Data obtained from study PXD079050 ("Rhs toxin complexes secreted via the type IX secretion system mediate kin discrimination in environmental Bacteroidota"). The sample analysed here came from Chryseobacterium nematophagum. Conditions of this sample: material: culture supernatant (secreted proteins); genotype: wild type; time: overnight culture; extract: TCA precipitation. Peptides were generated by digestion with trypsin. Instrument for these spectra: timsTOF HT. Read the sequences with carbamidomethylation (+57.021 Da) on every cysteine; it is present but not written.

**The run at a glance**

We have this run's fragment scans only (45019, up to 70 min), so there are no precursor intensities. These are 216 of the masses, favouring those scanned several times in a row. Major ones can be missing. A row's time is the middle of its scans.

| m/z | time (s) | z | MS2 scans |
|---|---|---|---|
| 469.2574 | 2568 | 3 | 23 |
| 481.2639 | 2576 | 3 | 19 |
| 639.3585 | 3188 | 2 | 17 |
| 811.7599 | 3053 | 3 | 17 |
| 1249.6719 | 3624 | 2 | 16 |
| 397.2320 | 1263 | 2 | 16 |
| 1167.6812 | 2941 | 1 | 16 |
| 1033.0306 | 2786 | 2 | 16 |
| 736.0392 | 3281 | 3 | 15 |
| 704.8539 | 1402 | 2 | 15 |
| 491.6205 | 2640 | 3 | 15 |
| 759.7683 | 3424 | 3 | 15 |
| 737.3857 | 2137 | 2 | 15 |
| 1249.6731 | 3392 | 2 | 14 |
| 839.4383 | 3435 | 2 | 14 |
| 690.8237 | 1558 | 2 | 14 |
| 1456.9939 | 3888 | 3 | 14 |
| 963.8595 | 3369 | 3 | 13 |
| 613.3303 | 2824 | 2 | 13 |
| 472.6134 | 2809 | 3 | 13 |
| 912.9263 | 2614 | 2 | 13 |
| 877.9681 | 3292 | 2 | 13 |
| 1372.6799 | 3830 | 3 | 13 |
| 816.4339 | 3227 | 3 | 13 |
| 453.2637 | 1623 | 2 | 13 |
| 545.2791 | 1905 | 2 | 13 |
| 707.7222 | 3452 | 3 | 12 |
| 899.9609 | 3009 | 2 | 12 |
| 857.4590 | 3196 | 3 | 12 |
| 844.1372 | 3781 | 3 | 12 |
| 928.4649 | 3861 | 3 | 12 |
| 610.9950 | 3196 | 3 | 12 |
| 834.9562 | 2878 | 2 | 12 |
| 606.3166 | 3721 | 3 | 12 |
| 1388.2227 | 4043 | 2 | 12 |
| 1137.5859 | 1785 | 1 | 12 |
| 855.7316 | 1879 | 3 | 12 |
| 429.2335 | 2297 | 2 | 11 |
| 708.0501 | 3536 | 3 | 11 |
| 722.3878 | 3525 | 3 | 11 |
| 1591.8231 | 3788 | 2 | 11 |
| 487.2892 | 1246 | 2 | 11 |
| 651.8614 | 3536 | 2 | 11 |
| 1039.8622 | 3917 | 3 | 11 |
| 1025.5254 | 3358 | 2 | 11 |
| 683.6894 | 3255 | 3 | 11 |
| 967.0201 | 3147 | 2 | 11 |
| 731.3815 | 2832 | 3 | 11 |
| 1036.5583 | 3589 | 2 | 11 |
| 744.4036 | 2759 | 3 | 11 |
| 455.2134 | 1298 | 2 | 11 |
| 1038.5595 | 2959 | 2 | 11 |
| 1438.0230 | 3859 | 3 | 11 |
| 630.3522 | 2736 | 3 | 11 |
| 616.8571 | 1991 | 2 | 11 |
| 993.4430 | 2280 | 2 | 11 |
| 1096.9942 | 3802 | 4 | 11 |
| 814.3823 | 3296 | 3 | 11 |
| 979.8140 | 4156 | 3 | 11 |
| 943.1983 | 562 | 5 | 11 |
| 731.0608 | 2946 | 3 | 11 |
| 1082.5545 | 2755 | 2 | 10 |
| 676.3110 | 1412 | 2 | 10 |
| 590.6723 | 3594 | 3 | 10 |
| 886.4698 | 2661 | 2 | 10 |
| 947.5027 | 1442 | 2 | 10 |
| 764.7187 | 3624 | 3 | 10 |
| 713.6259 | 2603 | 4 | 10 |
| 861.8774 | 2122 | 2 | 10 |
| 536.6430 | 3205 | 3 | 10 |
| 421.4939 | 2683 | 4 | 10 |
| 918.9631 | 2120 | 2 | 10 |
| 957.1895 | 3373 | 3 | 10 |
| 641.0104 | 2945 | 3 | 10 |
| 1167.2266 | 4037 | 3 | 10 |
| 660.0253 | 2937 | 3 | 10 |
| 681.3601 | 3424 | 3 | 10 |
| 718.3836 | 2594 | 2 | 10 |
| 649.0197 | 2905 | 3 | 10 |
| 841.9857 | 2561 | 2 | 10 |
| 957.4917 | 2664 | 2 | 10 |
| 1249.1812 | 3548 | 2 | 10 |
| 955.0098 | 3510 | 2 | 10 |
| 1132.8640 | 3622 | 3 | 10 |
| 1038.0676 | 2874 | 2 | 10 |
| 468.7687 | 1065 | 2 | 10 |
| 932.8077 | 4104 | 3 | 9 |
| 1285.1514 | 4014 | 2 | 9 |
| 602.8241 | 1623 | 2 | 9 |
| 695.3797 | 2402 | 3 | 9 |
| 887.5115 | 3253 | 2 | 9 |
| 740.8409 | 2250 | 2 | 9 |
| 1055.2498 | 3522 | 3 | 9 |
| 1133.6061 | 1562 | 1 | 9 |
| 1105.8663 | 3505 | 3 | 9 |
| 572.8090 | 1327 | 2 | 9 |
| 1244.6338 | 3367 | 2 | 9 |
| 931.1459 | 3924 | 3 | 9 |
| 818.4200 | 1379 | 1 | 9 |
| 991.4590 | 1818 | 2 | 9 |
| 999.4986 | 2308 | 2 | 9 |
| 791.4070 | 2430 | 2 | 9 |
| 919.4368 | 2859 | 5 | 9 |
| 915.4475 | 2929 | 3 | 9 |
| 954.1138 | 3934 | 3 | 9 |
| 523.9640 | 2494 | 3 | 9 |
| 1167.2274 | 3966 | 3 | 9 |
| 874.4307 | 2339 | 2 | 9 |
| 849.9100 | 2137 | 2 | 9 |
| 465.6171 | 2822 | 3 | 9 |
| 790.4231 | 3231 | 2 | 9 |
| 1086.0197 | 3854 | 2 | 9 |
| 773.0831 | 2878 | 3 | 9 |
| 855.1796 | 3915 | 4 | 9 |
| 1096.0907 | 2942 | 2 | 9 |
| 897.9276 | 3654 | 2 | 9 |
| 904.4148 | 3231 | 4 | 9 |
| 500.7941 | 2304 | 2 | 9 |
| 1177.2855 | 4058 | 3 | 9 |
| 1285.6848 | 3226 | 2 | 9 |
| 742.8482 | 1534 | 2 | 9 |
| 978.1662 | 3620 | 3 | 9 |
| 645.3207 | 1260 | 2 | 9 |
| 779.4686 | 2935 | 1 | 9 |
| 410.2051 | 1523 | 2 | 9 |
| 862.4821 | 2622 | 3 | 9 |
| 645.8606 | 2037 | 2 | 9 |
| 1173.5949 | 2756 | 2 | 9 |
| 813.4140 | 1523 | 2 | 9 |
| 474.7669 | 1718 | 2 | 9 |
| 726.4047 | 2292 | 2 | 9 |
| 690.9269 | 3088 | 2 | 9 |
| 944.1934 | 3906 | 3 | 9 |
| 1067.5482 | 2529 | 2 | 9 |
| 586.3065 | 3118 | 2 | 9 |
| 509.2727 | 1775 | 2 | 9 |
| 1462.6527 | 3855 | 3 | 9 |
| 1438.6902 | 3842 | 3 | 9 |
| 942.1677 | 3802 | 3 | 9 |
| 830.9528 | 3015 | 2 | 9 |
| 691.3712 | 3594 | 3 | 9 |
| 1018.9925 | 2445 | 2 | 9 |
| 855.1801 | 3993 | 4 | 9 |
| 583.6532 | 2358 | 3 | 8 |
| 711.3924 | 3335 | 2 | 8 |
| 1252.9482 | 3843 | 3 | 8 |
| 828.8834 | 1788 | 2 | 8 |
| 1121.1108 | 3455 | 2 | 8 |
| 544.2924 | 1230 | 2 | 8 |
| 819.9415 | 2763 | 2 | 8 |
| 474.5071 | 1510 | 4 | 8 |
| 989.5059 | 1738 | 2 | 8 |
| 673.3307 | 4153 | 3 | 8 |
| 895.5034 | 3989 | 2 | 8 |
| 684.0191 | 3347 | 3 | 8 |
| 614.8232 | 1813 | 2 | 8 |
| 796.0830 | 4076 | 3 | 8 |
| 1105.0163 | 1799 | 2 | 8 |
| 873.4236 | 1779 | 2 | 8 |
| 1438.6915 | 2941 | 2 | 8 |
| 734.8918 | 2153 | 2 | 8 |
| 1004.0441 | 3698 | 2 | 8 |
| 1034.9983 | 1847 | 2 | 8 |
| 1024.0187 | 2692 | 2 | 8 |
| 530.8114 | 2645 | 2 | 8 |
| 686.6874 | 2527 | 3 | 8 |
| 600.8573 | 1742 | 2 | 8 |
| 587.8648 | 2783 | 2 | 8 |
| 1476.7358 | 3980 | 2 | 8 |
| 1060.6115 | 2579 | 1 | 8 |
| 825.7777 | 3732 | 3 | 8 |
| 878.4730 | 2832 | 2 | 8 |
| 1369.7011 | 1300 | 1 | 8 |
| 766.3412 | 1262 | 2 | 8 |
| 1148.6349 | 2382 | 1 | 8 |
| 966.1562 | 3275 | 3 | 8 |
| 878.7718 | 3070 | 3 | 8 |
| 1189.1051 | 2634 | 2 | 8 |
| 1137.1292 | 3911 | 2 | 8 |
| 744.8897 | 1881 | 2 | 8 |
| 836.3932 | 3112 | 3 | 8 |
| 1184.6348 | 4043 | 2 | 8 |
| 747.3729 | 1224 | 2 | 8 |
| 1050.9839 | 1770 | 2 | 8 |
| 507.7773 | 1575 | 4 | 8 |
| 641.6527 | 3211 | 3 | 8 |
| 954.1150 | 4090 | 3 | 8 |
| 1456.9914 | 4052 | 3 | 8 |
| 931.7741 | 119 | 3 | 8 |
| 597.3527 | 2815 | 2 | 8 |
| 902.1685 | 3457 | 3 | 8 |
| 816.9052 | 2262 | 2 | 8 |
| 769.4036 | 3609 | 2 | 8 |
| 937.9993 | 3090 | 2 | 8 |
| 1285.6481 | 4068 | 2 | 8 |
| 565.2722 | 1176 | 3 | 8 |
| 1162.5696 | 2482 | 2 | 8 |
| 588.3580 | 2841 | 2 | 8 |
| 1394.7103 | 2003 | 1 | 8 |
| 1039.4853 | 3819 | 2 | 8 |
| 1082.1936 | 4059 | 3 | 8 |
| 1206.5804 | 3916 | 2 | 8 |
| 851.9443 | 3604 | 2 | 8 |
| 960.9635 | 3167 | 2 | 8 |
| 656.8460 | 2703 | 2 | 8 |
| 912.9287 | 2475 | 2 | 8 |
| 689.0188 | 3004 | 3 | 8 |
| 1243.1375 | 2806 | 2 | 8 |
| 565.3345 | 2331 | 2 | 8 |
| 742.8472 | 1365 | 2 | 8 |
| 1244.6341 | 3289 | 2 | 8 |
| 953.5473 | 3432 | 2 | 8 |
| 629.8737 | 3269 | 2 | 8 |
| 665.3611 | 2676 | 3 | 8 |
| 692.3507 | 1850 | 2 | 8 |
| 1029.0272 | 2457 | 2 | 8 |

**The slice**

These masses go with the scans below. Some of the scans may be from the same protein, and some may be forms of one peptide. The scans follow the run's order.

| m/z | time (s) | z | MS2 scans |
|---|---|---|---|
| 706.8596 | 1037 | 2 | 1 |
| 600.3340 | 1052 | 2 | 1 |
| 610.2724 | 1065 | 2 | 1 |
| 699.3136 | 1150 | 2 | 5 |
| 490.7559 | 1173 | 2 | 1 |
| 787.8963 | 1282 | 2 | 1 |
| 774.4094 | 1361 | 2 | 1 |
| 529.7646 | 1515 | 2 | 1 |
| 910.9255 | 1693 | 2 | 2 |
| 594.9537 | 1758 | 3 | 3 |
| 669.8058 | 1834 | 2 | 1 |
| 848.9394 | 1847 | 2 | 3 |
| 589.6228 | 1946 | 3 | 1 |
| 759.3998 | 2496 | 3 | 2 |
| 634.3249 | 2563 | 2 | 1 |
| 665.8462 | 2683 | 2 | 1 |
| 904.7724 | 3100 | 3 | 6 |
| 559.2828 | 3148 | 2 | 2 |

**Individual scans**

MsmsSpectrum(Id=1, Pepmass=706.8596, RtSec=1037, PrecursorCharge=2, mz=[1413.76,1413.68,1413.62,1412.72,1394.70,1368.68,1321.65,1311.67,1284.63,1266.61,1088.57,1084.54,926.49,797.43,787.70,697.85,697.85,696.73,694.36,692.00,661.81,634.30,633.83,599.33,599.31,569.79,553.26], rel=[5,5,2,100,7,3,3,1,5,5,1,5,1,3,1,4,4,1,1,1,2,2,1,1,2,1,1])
Assignment: TNISAEHREVEK
Confidence in the match: good, 90%
Ion assignments: y6 797.43; y9 1084.54; y10(2+) 599.31; y11 1311.67; b11 1266.61; parent-H2O(2+) 697.85; parent 1412.72

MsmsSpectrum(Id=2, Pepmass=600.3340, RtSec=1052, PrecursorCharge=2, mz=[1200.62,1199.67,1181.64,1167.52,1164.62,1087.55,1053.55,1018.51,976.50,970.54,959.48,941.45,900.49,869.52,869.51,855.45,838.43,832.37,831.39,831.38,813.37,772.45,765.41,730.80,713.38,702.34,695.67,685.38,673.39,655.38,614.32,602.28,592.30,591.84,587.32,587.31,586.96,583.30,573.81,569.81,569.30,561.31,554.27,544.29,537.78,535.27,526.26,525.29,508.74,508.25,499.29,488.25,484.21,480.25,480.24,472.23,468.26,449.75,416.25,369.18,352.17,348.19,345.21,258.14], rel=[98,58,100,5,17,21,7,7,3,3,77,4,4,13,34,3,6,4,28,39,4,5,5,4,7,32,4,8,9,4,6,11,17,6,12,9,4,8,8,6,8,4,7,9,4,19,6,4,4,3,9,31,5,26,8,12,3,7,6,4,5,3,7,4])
Assignment: QTTPVKEAPTK
Confidence in the match: good, 90%
Ion assignments: y3 345.21; y4 416.25; y6 673.39; y7 772.45; y8 869.51; y9 970.54; b6 655.38; b8 855.45; b10 1053.55; b8-NH3 838.43

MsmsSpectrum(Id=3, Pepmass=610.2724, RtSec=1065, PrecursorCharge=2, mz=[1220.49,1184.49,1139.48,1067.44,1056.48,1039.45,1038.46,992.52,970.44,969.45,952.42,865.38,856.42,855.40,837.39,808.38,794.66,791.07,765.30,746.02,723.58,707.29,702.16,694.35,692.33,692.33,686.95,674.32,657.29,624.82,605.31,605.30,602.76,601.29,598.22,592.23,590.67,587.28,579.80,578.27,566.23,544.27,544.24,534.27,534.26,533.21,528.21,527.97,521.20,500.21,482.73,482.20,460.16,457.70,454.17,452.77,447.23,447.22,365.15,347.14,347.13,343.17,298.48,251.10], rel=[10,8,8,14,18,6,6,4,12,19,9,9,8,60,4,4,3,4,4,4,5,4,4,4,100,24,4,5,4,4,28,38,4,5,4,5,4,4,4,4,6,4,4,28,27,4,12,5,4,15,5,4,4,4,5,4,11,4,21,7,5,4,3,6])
Assignment: YSNYSASSNAR
Confidence in the match: firm, 99%
Ion assignments: y4 447.23; y5 534.26; y6 605.30; y7 692.33; y8 855.40; y9 969.45; y10 1056.48; b2 251.10; b3 365.15; b4 528.21; y3-NH3 343.17; y6-H2O 587.28; y7-H2O 674.32; y8-H2O 837.39; y9-NH3 952.42; y10-H2O 1038.46; y10-NH3 1039.45; b3-H2O 347.14; b5-NH3 598.22

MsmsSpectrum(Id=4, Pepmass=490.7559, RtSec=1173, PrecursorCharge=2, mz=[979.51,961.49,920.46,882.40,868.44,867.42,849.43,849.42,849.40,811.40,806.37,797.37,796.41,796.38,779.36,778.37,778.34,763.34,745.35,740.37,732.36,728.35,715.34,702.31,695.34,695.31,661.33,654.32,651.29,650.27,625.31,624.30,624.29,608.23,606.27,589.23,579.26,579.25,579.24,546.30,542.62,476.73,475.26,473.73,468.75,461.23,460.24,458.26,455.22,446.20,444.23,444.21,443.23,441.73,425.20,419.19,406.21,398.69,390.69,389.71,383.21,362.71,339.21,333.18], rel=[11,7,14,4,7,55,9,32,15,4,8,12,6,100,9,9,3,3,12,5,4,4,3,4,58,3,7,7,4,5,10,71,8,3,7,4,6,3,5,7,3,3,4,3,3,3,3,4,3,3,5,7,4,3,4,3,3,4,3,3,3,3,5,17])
Assignment: LATAYQDAK
Confidence in the match: firm, 99%
Ion assignments: y3 333.18; y4 461.23; y5 624.30; y6 695.34; y7 796.38; y7(2+) 398.69; y8 867.42; y4-H2O 443.23; y4-NH3 444.21; y7-H2O 778.37; y7-NH3 779.36; y8-H2O 849.40; y8-H2O(2+) 425.20; b7-H2O 745.35

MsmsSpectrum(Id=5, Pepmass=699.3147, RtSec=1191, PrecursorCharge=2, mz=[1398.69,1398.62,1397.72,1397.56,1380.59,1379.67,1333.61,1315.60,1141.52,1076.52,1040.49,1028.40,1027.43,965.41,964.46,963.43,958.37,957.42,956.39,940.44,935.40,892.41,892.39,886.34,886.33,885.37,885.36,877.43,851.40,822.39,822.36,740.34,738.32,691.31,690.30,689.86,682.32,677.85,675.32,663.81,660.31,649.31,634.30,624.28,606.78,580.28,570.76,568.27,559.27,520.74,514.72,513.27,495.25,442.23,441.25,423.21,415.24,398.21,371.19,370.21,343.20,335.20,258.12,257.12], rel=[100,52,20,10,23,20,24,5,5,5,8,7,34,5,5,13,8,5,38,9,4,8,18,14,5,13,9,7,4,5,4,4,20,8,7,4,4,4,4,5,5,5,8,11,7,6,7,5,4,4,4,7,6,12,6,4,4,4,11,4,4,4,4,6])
Assignment: none found
Part of the spectrum fits: ANALAAM(+15.99)NNSM(+15.99)TR/2 at m/z 698.81, with b3 257.12; b4 370.21; b5 441.25; y5 624.28; y6 738.32; y7 885.36; y8 956.39; y9 1027.43

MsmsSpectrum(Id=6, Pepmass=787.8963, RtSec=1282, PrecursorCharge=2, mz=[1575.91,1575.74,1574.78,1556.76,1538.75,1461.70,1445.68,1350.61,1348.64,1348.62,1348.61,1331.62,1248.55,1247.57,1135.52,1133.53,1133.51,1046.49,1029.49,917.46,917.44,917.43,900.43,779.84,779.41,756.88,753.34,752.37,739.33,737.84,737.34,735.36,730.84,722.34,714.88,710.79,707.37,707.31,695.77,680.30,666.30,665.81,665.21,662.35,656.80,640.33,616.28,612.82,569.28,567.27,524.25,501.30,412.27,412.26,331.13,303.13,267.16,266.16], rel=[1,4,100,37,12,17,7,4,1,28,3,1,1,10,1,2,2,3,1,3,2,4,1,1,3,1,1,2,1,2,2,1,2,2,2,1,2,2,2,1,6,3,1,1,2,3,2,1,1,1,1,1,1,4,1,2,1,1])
Assignment: ILTNSEFENDKHK
Confidence in the match: firm, 99%
Ion assignments: y3 412.27; y7 917.44; y8 1046.49; y9 1133.53; y9(2+) 567.27; y10 1247.57; y11 1348.61; y12 1461.70; y6-H2O 752.37; y6-NH3 753.34; y7-NH3 900.43; y11-H2O(2+) 665.81; y11-NH3(2+) 666.30; y12-H2O(2+) 722.34; b6-H2O 640.33; b8-NH3 917.43; parent 1574.78; TNS internal 303.13; NSE internal 331.13

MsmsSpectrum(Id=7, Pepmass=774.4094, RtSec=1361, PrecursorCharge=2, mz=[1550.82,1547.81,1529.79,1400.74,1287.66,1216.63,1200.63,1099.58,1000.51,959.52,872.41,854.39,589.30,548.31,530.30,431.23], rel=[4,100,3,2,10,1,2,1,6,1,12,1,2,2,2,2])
Assignment: FISTVKPADQEANK
Confidence in the match: firm, 99%
Ion assignments: y5 589.30; y8 872.41; y9 1000.51; y10 1099.58; y11 1200.63; y13 1400.74; b5 548.31; b9 959.52; b11 1216.63; b12 1287.66; b4-H2O 431.23; b5-H2O 530.30; parent 1547.81

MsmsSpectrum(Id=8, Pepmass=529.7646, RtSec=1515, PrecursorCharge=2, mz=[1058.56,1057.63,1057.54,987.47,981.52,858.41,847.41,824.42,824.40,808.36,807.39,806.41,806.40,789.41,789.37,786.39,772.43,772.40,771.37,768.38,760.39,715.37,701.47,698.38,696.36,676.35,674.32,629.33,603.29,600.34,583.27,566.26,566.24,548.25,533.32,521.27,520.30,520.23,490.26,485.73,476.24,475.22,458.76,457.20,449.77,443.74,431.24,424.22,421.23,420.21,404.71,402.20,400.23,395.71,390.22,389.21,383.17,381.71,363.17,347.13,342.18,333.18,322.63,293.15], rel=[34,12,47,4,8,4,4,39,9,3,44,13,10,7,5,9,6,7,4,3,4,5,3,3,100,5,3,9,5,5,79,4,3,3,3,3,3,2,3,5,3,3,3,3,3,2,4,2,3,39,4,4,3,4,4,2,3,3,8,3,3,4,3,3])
Assignment: AYQLYSEGK
Confidence in the match: firm, 99%
Ion assignments: y3 333.18; y4 420.21; y5 583.27; y6 696.36; y7 824.42; y8 987.47; b3 363.17; y5-NH3 566.24; y7-H2O 806.40; y7-NH3 807.39; y8-NH3(2+) 485.73

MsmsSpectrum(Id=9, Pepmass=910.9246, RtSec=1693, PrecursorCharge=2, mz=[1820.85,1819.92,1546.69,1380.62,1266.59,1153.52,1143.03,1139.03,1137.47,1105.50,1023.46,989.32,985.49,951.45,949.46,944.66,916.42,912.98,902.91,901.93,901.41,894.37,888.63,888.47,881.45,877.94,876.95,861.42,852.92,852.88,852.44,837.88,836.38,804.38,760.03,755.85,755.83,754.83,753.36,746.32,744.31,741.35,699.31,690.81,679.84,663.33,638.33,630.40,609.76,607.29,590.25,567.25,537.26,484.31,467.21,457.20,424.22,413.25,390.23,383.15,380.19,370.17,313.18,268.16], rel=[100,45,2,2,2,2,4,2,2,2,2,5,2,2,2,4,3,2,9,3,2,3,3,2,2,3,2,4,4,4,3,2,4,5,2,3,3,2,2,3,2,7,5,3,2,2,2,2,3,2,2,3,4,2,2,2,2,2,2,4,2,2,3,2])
Assignment: VNVQDNAMLHCTYQK
Confidence in the match: firm, 99%
Ion assignments: y5 699.31; y6 836.38; y7 949.46; y11 1380.62; y11(2+) 690.81; y12(2+) 754.83; y13(2+) 804.38; b7 741.35; b9 985.49; b13 1546.69; b14(2+) 837.88; y12-NH3(2+) 746.32; y14-NH3(2+) 852.88; b4-NH3 424.22; b10-NH3 1105.50; parent-H2O(2+) 901.93; parent 1820.85

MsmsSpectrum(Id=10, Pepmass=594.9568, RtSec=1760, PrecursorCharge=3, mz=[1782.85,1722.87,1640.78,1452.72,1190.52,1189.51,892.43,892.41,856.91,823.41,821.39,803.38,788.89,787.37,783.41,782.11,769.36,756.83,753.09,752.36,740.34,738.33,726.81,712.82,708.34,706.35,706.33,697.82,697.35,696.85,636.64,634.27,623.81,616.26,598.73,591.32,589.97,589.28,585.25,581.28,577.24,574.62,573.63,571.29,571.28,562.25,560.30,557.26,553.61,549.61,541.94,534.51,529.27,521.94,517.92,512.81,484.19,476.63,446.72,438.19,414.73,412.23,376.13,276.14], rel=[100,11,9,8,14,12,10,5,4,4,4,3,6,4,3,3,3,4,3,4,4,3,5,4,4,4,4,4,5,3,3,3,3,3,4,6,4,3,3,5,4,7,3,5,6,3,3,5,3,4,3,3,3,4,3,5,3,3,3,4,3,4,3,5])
Assignment: AAKDETM(+15.99)KWDMELAK
Confidence in the match: good, 90%
Ion assignments: y5 591.32; y6 706.35; y7 892.43; y7(2+) 446.72; y12(2+) 756.83; y13 1640.78; y14(3+) 571.28; b12(2+) 726.81; parent-NH3(3+) 589.28; parent 1782.85

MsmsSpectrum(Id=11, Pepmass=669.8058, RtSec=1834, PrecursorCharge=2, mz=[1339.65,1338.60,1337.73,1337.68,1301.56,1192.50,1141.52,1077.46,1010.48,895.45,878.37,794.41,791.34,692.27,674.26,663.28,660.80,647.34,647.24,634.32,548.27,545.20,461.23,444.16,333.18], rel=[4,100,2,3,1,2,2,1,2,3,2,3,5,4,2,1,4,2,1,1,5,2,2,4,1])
Assignment: QS(-18.01)MDTFVSQADK
Confidence in the match: good, 85%
Lower-ranked matches: another sequence or form (speculative, 15%)
Ion assignments: y3 333.18; y4 461.23; y5 548.27; y6 647.34; y7 794.41; y8 895.45; y9 1010.48; y10 1141.52; b4 444.16; b5 545.20; b6 692.27; b7 791.34; b8 878.37; b10 1077.46; b11 1192.50; b6-H2O 674.26; parent-H2O(2+) 660.80; parent 1338.60

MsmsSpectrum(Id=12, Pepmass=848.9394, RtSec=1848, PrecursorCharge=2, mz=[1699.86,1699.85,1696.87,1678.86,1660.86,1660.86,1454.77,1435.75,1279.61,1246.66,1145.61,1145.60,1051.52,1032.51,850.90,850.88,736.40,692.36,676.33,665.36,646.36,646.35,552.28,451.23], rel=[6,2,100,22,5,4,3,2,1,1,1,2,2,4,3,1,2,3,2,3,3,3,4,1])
Assignment: ELAHTIANNSPMAISK
Confidence in the match: good, 90%
Ion assignments: y6 646.36; y10 1032.51; y11 1145.60; y12 1246.66; y13(2+) 692.36; b4 451.23; b5 552.28; b6 665.36; b7 736.40; b10 1051.52; b12 1279.61; parent 1696.87

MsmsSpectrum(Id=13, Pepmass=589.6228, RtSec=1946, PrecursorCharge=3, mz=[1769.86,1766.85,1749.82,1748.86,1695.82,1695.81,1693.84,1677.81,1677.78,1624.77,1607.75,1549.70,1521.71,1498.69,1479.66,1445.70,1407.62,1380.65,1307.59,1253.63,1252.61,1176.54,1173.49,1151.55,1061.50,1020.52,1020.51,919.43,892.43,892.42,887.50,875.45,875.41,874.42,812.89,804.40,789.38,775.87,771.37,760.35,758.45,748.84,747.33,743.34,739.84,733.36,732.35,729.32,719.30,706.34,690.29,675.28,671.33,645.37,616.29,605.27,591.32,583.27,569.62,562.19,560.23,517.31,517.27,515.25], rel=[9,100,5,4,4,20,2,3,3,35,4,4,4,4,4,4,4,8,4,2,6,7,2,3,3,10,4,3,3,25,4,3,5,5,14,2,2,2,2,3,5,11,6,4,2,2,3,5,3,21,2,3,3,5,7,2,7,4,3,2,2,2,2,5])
Against scan 10, this peptide measures about 16.00 Da lighter. The peaks in common include that scan's y5, y6 and y7. Moved by the same mass, divided by the ion's charge: scan 10's y12(2+) to 748.84, y13 to 1624.77.
Assignment: AAKDETMKWDMELAK
Confidence in the match: firm, 99%
Ion assignments: y5 591.32; y6 706.34; y7 892.42; y8 1020.52; y9 1151.55; y10 1252.61; y12(2+) 748.84; y13 1624.77; y13(2+) 812.89; y14 1695.81; b5 515.25; b6 616.29; b7 747.33; b9 1061.50; b10 1176.54; b11 1307.59; b13 1549.70; y7-H2O 874.42; y12-NH3 1479.66; y12-H2O(2+) 739.84; y13-NH3 1607.75; y14-H2O 1677.81; b7-H2O 729.32; a13 1521.71; parent 1766.85

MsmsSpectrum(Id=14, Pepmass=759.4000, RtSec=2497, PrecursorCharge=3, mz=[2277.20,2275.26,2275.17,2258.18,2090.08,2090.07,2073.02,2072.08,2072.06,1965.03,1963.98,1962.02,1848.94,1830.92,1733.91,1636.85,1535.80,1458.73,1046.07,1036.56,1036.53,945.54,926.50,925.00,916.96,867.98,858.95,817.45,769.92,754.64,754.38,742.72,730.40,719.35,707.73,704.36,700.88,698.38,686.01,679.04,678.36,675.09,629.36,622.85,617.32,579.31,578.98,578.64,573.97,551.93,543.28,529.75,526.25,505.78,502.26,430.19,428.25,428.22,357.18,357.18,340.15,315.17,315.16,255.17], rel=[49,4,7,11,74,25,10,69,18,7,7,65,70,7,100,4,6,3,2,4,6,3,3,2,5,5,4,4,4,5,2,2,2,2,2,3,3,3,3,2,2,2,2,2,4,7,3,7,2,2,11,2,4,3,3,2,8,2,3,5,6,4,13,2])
Assignment: SVQLDPTYQDAIKLNSEINK
Confidence in the match: firm, 99%
Ion assignments: y6 704.36; y7 817.45; y8 945.54; y11(2+) 622.85; y13 1535.80; y14 1636.85; y15 1733.91; y16 1848.94; y17 1962.02; y18 2090.08; b3 315.16; b4 428.25; b5 543.28; y12-NH3(2+) 678.36; y15-NH3(2+) 858.95; y16-H2O 1830.92; y18-H2O 2072.06; y18-H2O(2+) 1036.53; b5-NH3 526.25; QLD internal 357.18; QDAI internal 428.22

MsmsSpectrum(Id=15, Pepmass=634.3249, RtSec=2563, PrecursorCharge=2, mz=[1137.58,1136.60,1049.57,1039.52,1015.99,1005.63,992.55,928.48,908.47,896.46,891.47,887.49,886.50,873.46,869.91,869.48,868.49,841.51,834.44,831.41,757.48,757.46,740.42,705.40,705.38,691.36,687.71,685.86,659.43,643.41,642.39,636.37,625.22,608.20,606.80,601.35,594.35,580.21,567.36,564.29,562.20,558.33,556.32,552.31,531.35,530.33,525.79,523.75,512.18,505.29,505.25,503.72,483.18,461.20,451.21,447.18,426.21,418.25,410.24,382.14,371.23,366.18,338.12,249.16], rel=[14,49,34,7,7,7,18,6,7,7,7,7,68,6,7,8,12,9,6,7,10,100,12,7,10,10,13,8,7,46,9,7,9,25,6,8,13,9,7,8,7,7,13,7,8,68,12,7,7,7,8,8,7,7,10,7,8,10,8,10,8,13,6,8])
Assignment: MSYENILLER
Confidence in the match: firm, 99%
Ion assignments: y4 530.33; y5 643.41; y6 757.46; y7 886.50; y8 1049.57; y9 1136.60; b3 382.14; b5 625.22; y7-H2O 868.49; y7-NH3 869.48; b5-NH3 608.20

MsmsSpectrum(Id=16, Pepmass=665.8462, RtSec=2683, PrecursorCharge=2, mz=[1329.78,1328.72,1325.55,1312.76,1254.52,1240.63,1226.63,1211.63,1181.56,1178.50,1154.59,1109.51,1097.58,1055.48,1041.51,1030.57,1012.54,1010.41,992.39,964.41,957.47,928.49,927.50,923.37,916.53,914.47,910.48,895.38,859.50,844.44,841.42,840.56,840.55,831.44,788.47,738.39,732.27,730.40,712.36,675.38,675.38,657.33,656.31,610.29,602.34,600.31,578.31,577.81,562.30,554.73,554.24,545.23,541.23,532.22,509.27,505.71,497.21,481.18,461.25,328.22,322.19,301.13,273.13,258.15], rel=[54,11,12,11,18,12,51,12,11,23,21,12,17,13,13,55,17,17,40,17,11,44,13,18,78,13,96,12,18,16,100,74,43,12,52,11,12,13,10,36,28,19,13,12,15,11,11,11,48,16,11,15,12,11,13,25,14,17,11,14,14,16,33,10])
Assignment: NWNGAILTWQK
Confidence in the match: firm, 99%
Ion assignments: y3 461.25; y4 562.30; y5 675.38; y6 788.47; y7 859.50; y8 916.53; y9 1030.57; b2 301.13; b6 656.31; y2-NH3 258.15; y10-NH3(2+) 600.31; a2 273.13; parent-NH3(2+) 657.33; ILT internal 328.22

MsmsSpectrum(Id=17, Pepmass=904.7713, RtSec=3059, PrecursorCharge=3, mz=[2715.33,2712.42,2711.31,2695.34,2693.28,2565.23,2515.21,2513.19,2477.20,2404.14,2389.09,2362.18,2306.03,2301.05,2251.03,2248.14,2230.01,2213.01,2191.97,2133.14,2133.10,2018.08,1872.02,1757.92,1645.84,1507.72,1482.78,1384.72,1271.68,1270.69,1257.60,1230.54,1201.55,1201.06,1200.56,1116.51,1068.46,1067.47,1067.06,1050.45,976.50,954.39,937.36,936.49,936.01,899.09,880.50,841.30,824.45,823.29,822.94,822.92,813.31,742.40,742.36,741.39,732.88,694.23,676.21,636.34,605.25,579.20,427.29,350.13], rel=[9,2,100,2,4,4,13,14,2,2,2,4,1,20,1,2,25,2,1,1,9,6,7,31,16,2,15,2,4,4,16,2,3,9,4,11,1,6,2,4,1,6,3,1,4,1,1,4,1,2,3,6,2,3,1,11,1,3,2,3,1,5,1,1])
Assignment: unidentified
Part of the spectrum fits: FSDNDDFIIYPNPTTAHQDIFIK/3 at m/z 904.44, with b3 350.13; b5 579.20; b6 694.23; b7 841.30; b8 954.39; b9 1067.47; b10 1230.54; y12 1384.72; y15 1757.92; y17 2018.08; y18 2133.10; b19 2191.97; y19 2248.14; y20 2362.18; y21 2477.20

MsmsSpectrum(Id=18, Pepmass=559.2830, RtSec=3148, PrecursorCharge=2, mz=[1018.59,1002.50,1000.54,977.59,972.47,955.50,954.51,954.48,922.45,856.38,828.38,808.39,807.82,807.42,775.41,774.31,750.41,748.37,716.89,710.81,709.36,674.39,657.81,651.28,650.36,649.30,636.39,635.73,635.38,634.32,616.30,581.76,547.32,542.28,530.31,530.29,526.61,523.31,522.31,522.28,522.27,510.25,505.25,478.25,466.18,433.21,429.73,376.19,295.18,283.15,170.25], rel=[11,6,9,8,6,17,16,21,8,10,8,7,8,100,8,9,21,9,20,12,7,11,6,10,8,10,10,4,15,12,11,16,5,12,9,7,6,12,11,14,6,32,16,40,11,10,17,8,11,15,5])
Assignment: YFGDLFDLK
Confidence in the match: firm, 99%
Ion assignments: y4 522.28; y5 635.38; y6 750.41; y7 807.42; y8 954.48; DLF internal 376.19; FGDL internal 433.21

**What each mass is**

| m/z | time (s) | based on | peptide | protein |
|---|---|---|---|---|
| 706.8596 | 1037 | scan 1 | TNISAEHREVEK | Uncharacterized protein (A0A3M7TD98) |
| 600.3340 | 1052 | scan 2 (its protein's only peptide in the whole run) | QTTPVKEAPTK | secG (rests on one peptide) |
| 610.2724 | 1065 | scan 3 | YSNYSASSNAR | Uncharacterized protein (A0A3M7TJF5) |
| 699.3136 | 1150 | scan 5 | no label | - |
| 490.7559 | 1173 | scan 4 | LATAYQDAK | Tetratricopeptide repeat protein (A0A3M7L824) |
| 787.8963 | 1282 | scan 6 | ILTNSEFENDKHK | Uncharacterized protein (A0A3M7TD98) |
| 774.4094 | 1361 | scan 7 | FISTVKPADQEANK | Tetratricopeptide repeat protein (A0A3M7L824) |
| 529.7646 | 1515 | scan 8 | AYQLYSEGK | Tetratricopeptide repeat protein (A0A3M7L824) |
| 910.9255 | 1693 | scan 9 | VNVQDNAMLHCTYQK | Gamma carbonic anhydrase family protein (A0A3M7L8T8) |
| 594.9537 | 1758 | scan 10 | AAKDETM(+15.99)KWDMELAK | Tetratricopeptide repeat protein (A0A3M7L824) |
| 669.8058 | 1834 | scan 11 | QS(-18.01)MDTFVSQADK | Tetratricopeptide repeat protein (A0A3M7L824) |
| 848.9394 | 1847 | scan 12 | ELAHTIANNSPMAISK | Enoyl-CoA hydratase (A0A3M7LGB2) |
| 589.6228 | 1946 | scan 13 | AAKDETMKWDMELAK | Tetratricopeptide repeat protein (A0A3M7L824) |
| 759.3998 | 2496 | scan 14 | SVQLDPTYQDAIKLNSEINK | Tetratricopeptide repeat protein (A0A3M7L824) |
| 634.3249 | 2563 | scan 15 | MSYENILLER | Enoyl-CoA hydratase (A0A3M7LGB2) |
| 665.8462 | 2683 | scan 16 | NWNGAILTWQK | Tetratricopeptide repeat protein (A0A3M7L824) |
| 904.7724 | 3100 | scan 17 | no label | - |
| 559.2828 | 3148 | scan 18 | YFGDLFDLK | Enoyl-CoA hydratase (A0A3M7LGB2) |

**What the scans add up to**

- Scans 1 and 6: 2 peptides of Uncharacterized protein (D1631_03220, A0A3M7TD98). These scans cover residues 187-199 and 400-411 of its 486 residues.
- Scans 4, 7, 8, 10, 11, 13, 14 and 16: 7 peptides of Tetratricopeptide repeat protein (D1632_17585, A0A3M7L824). These scans cover residues 311-319, 325-336, 380-394, 434-453, 488-501 and 530-549 of its 549 residues.
- Scans 12, 15 and 18: 3 peptides of Enoyl-CoA hydratase (D1632_00905, A0A3M7LGB2). These scans cover residues 1-10, 195-210 and 230-238 of its 255 residues.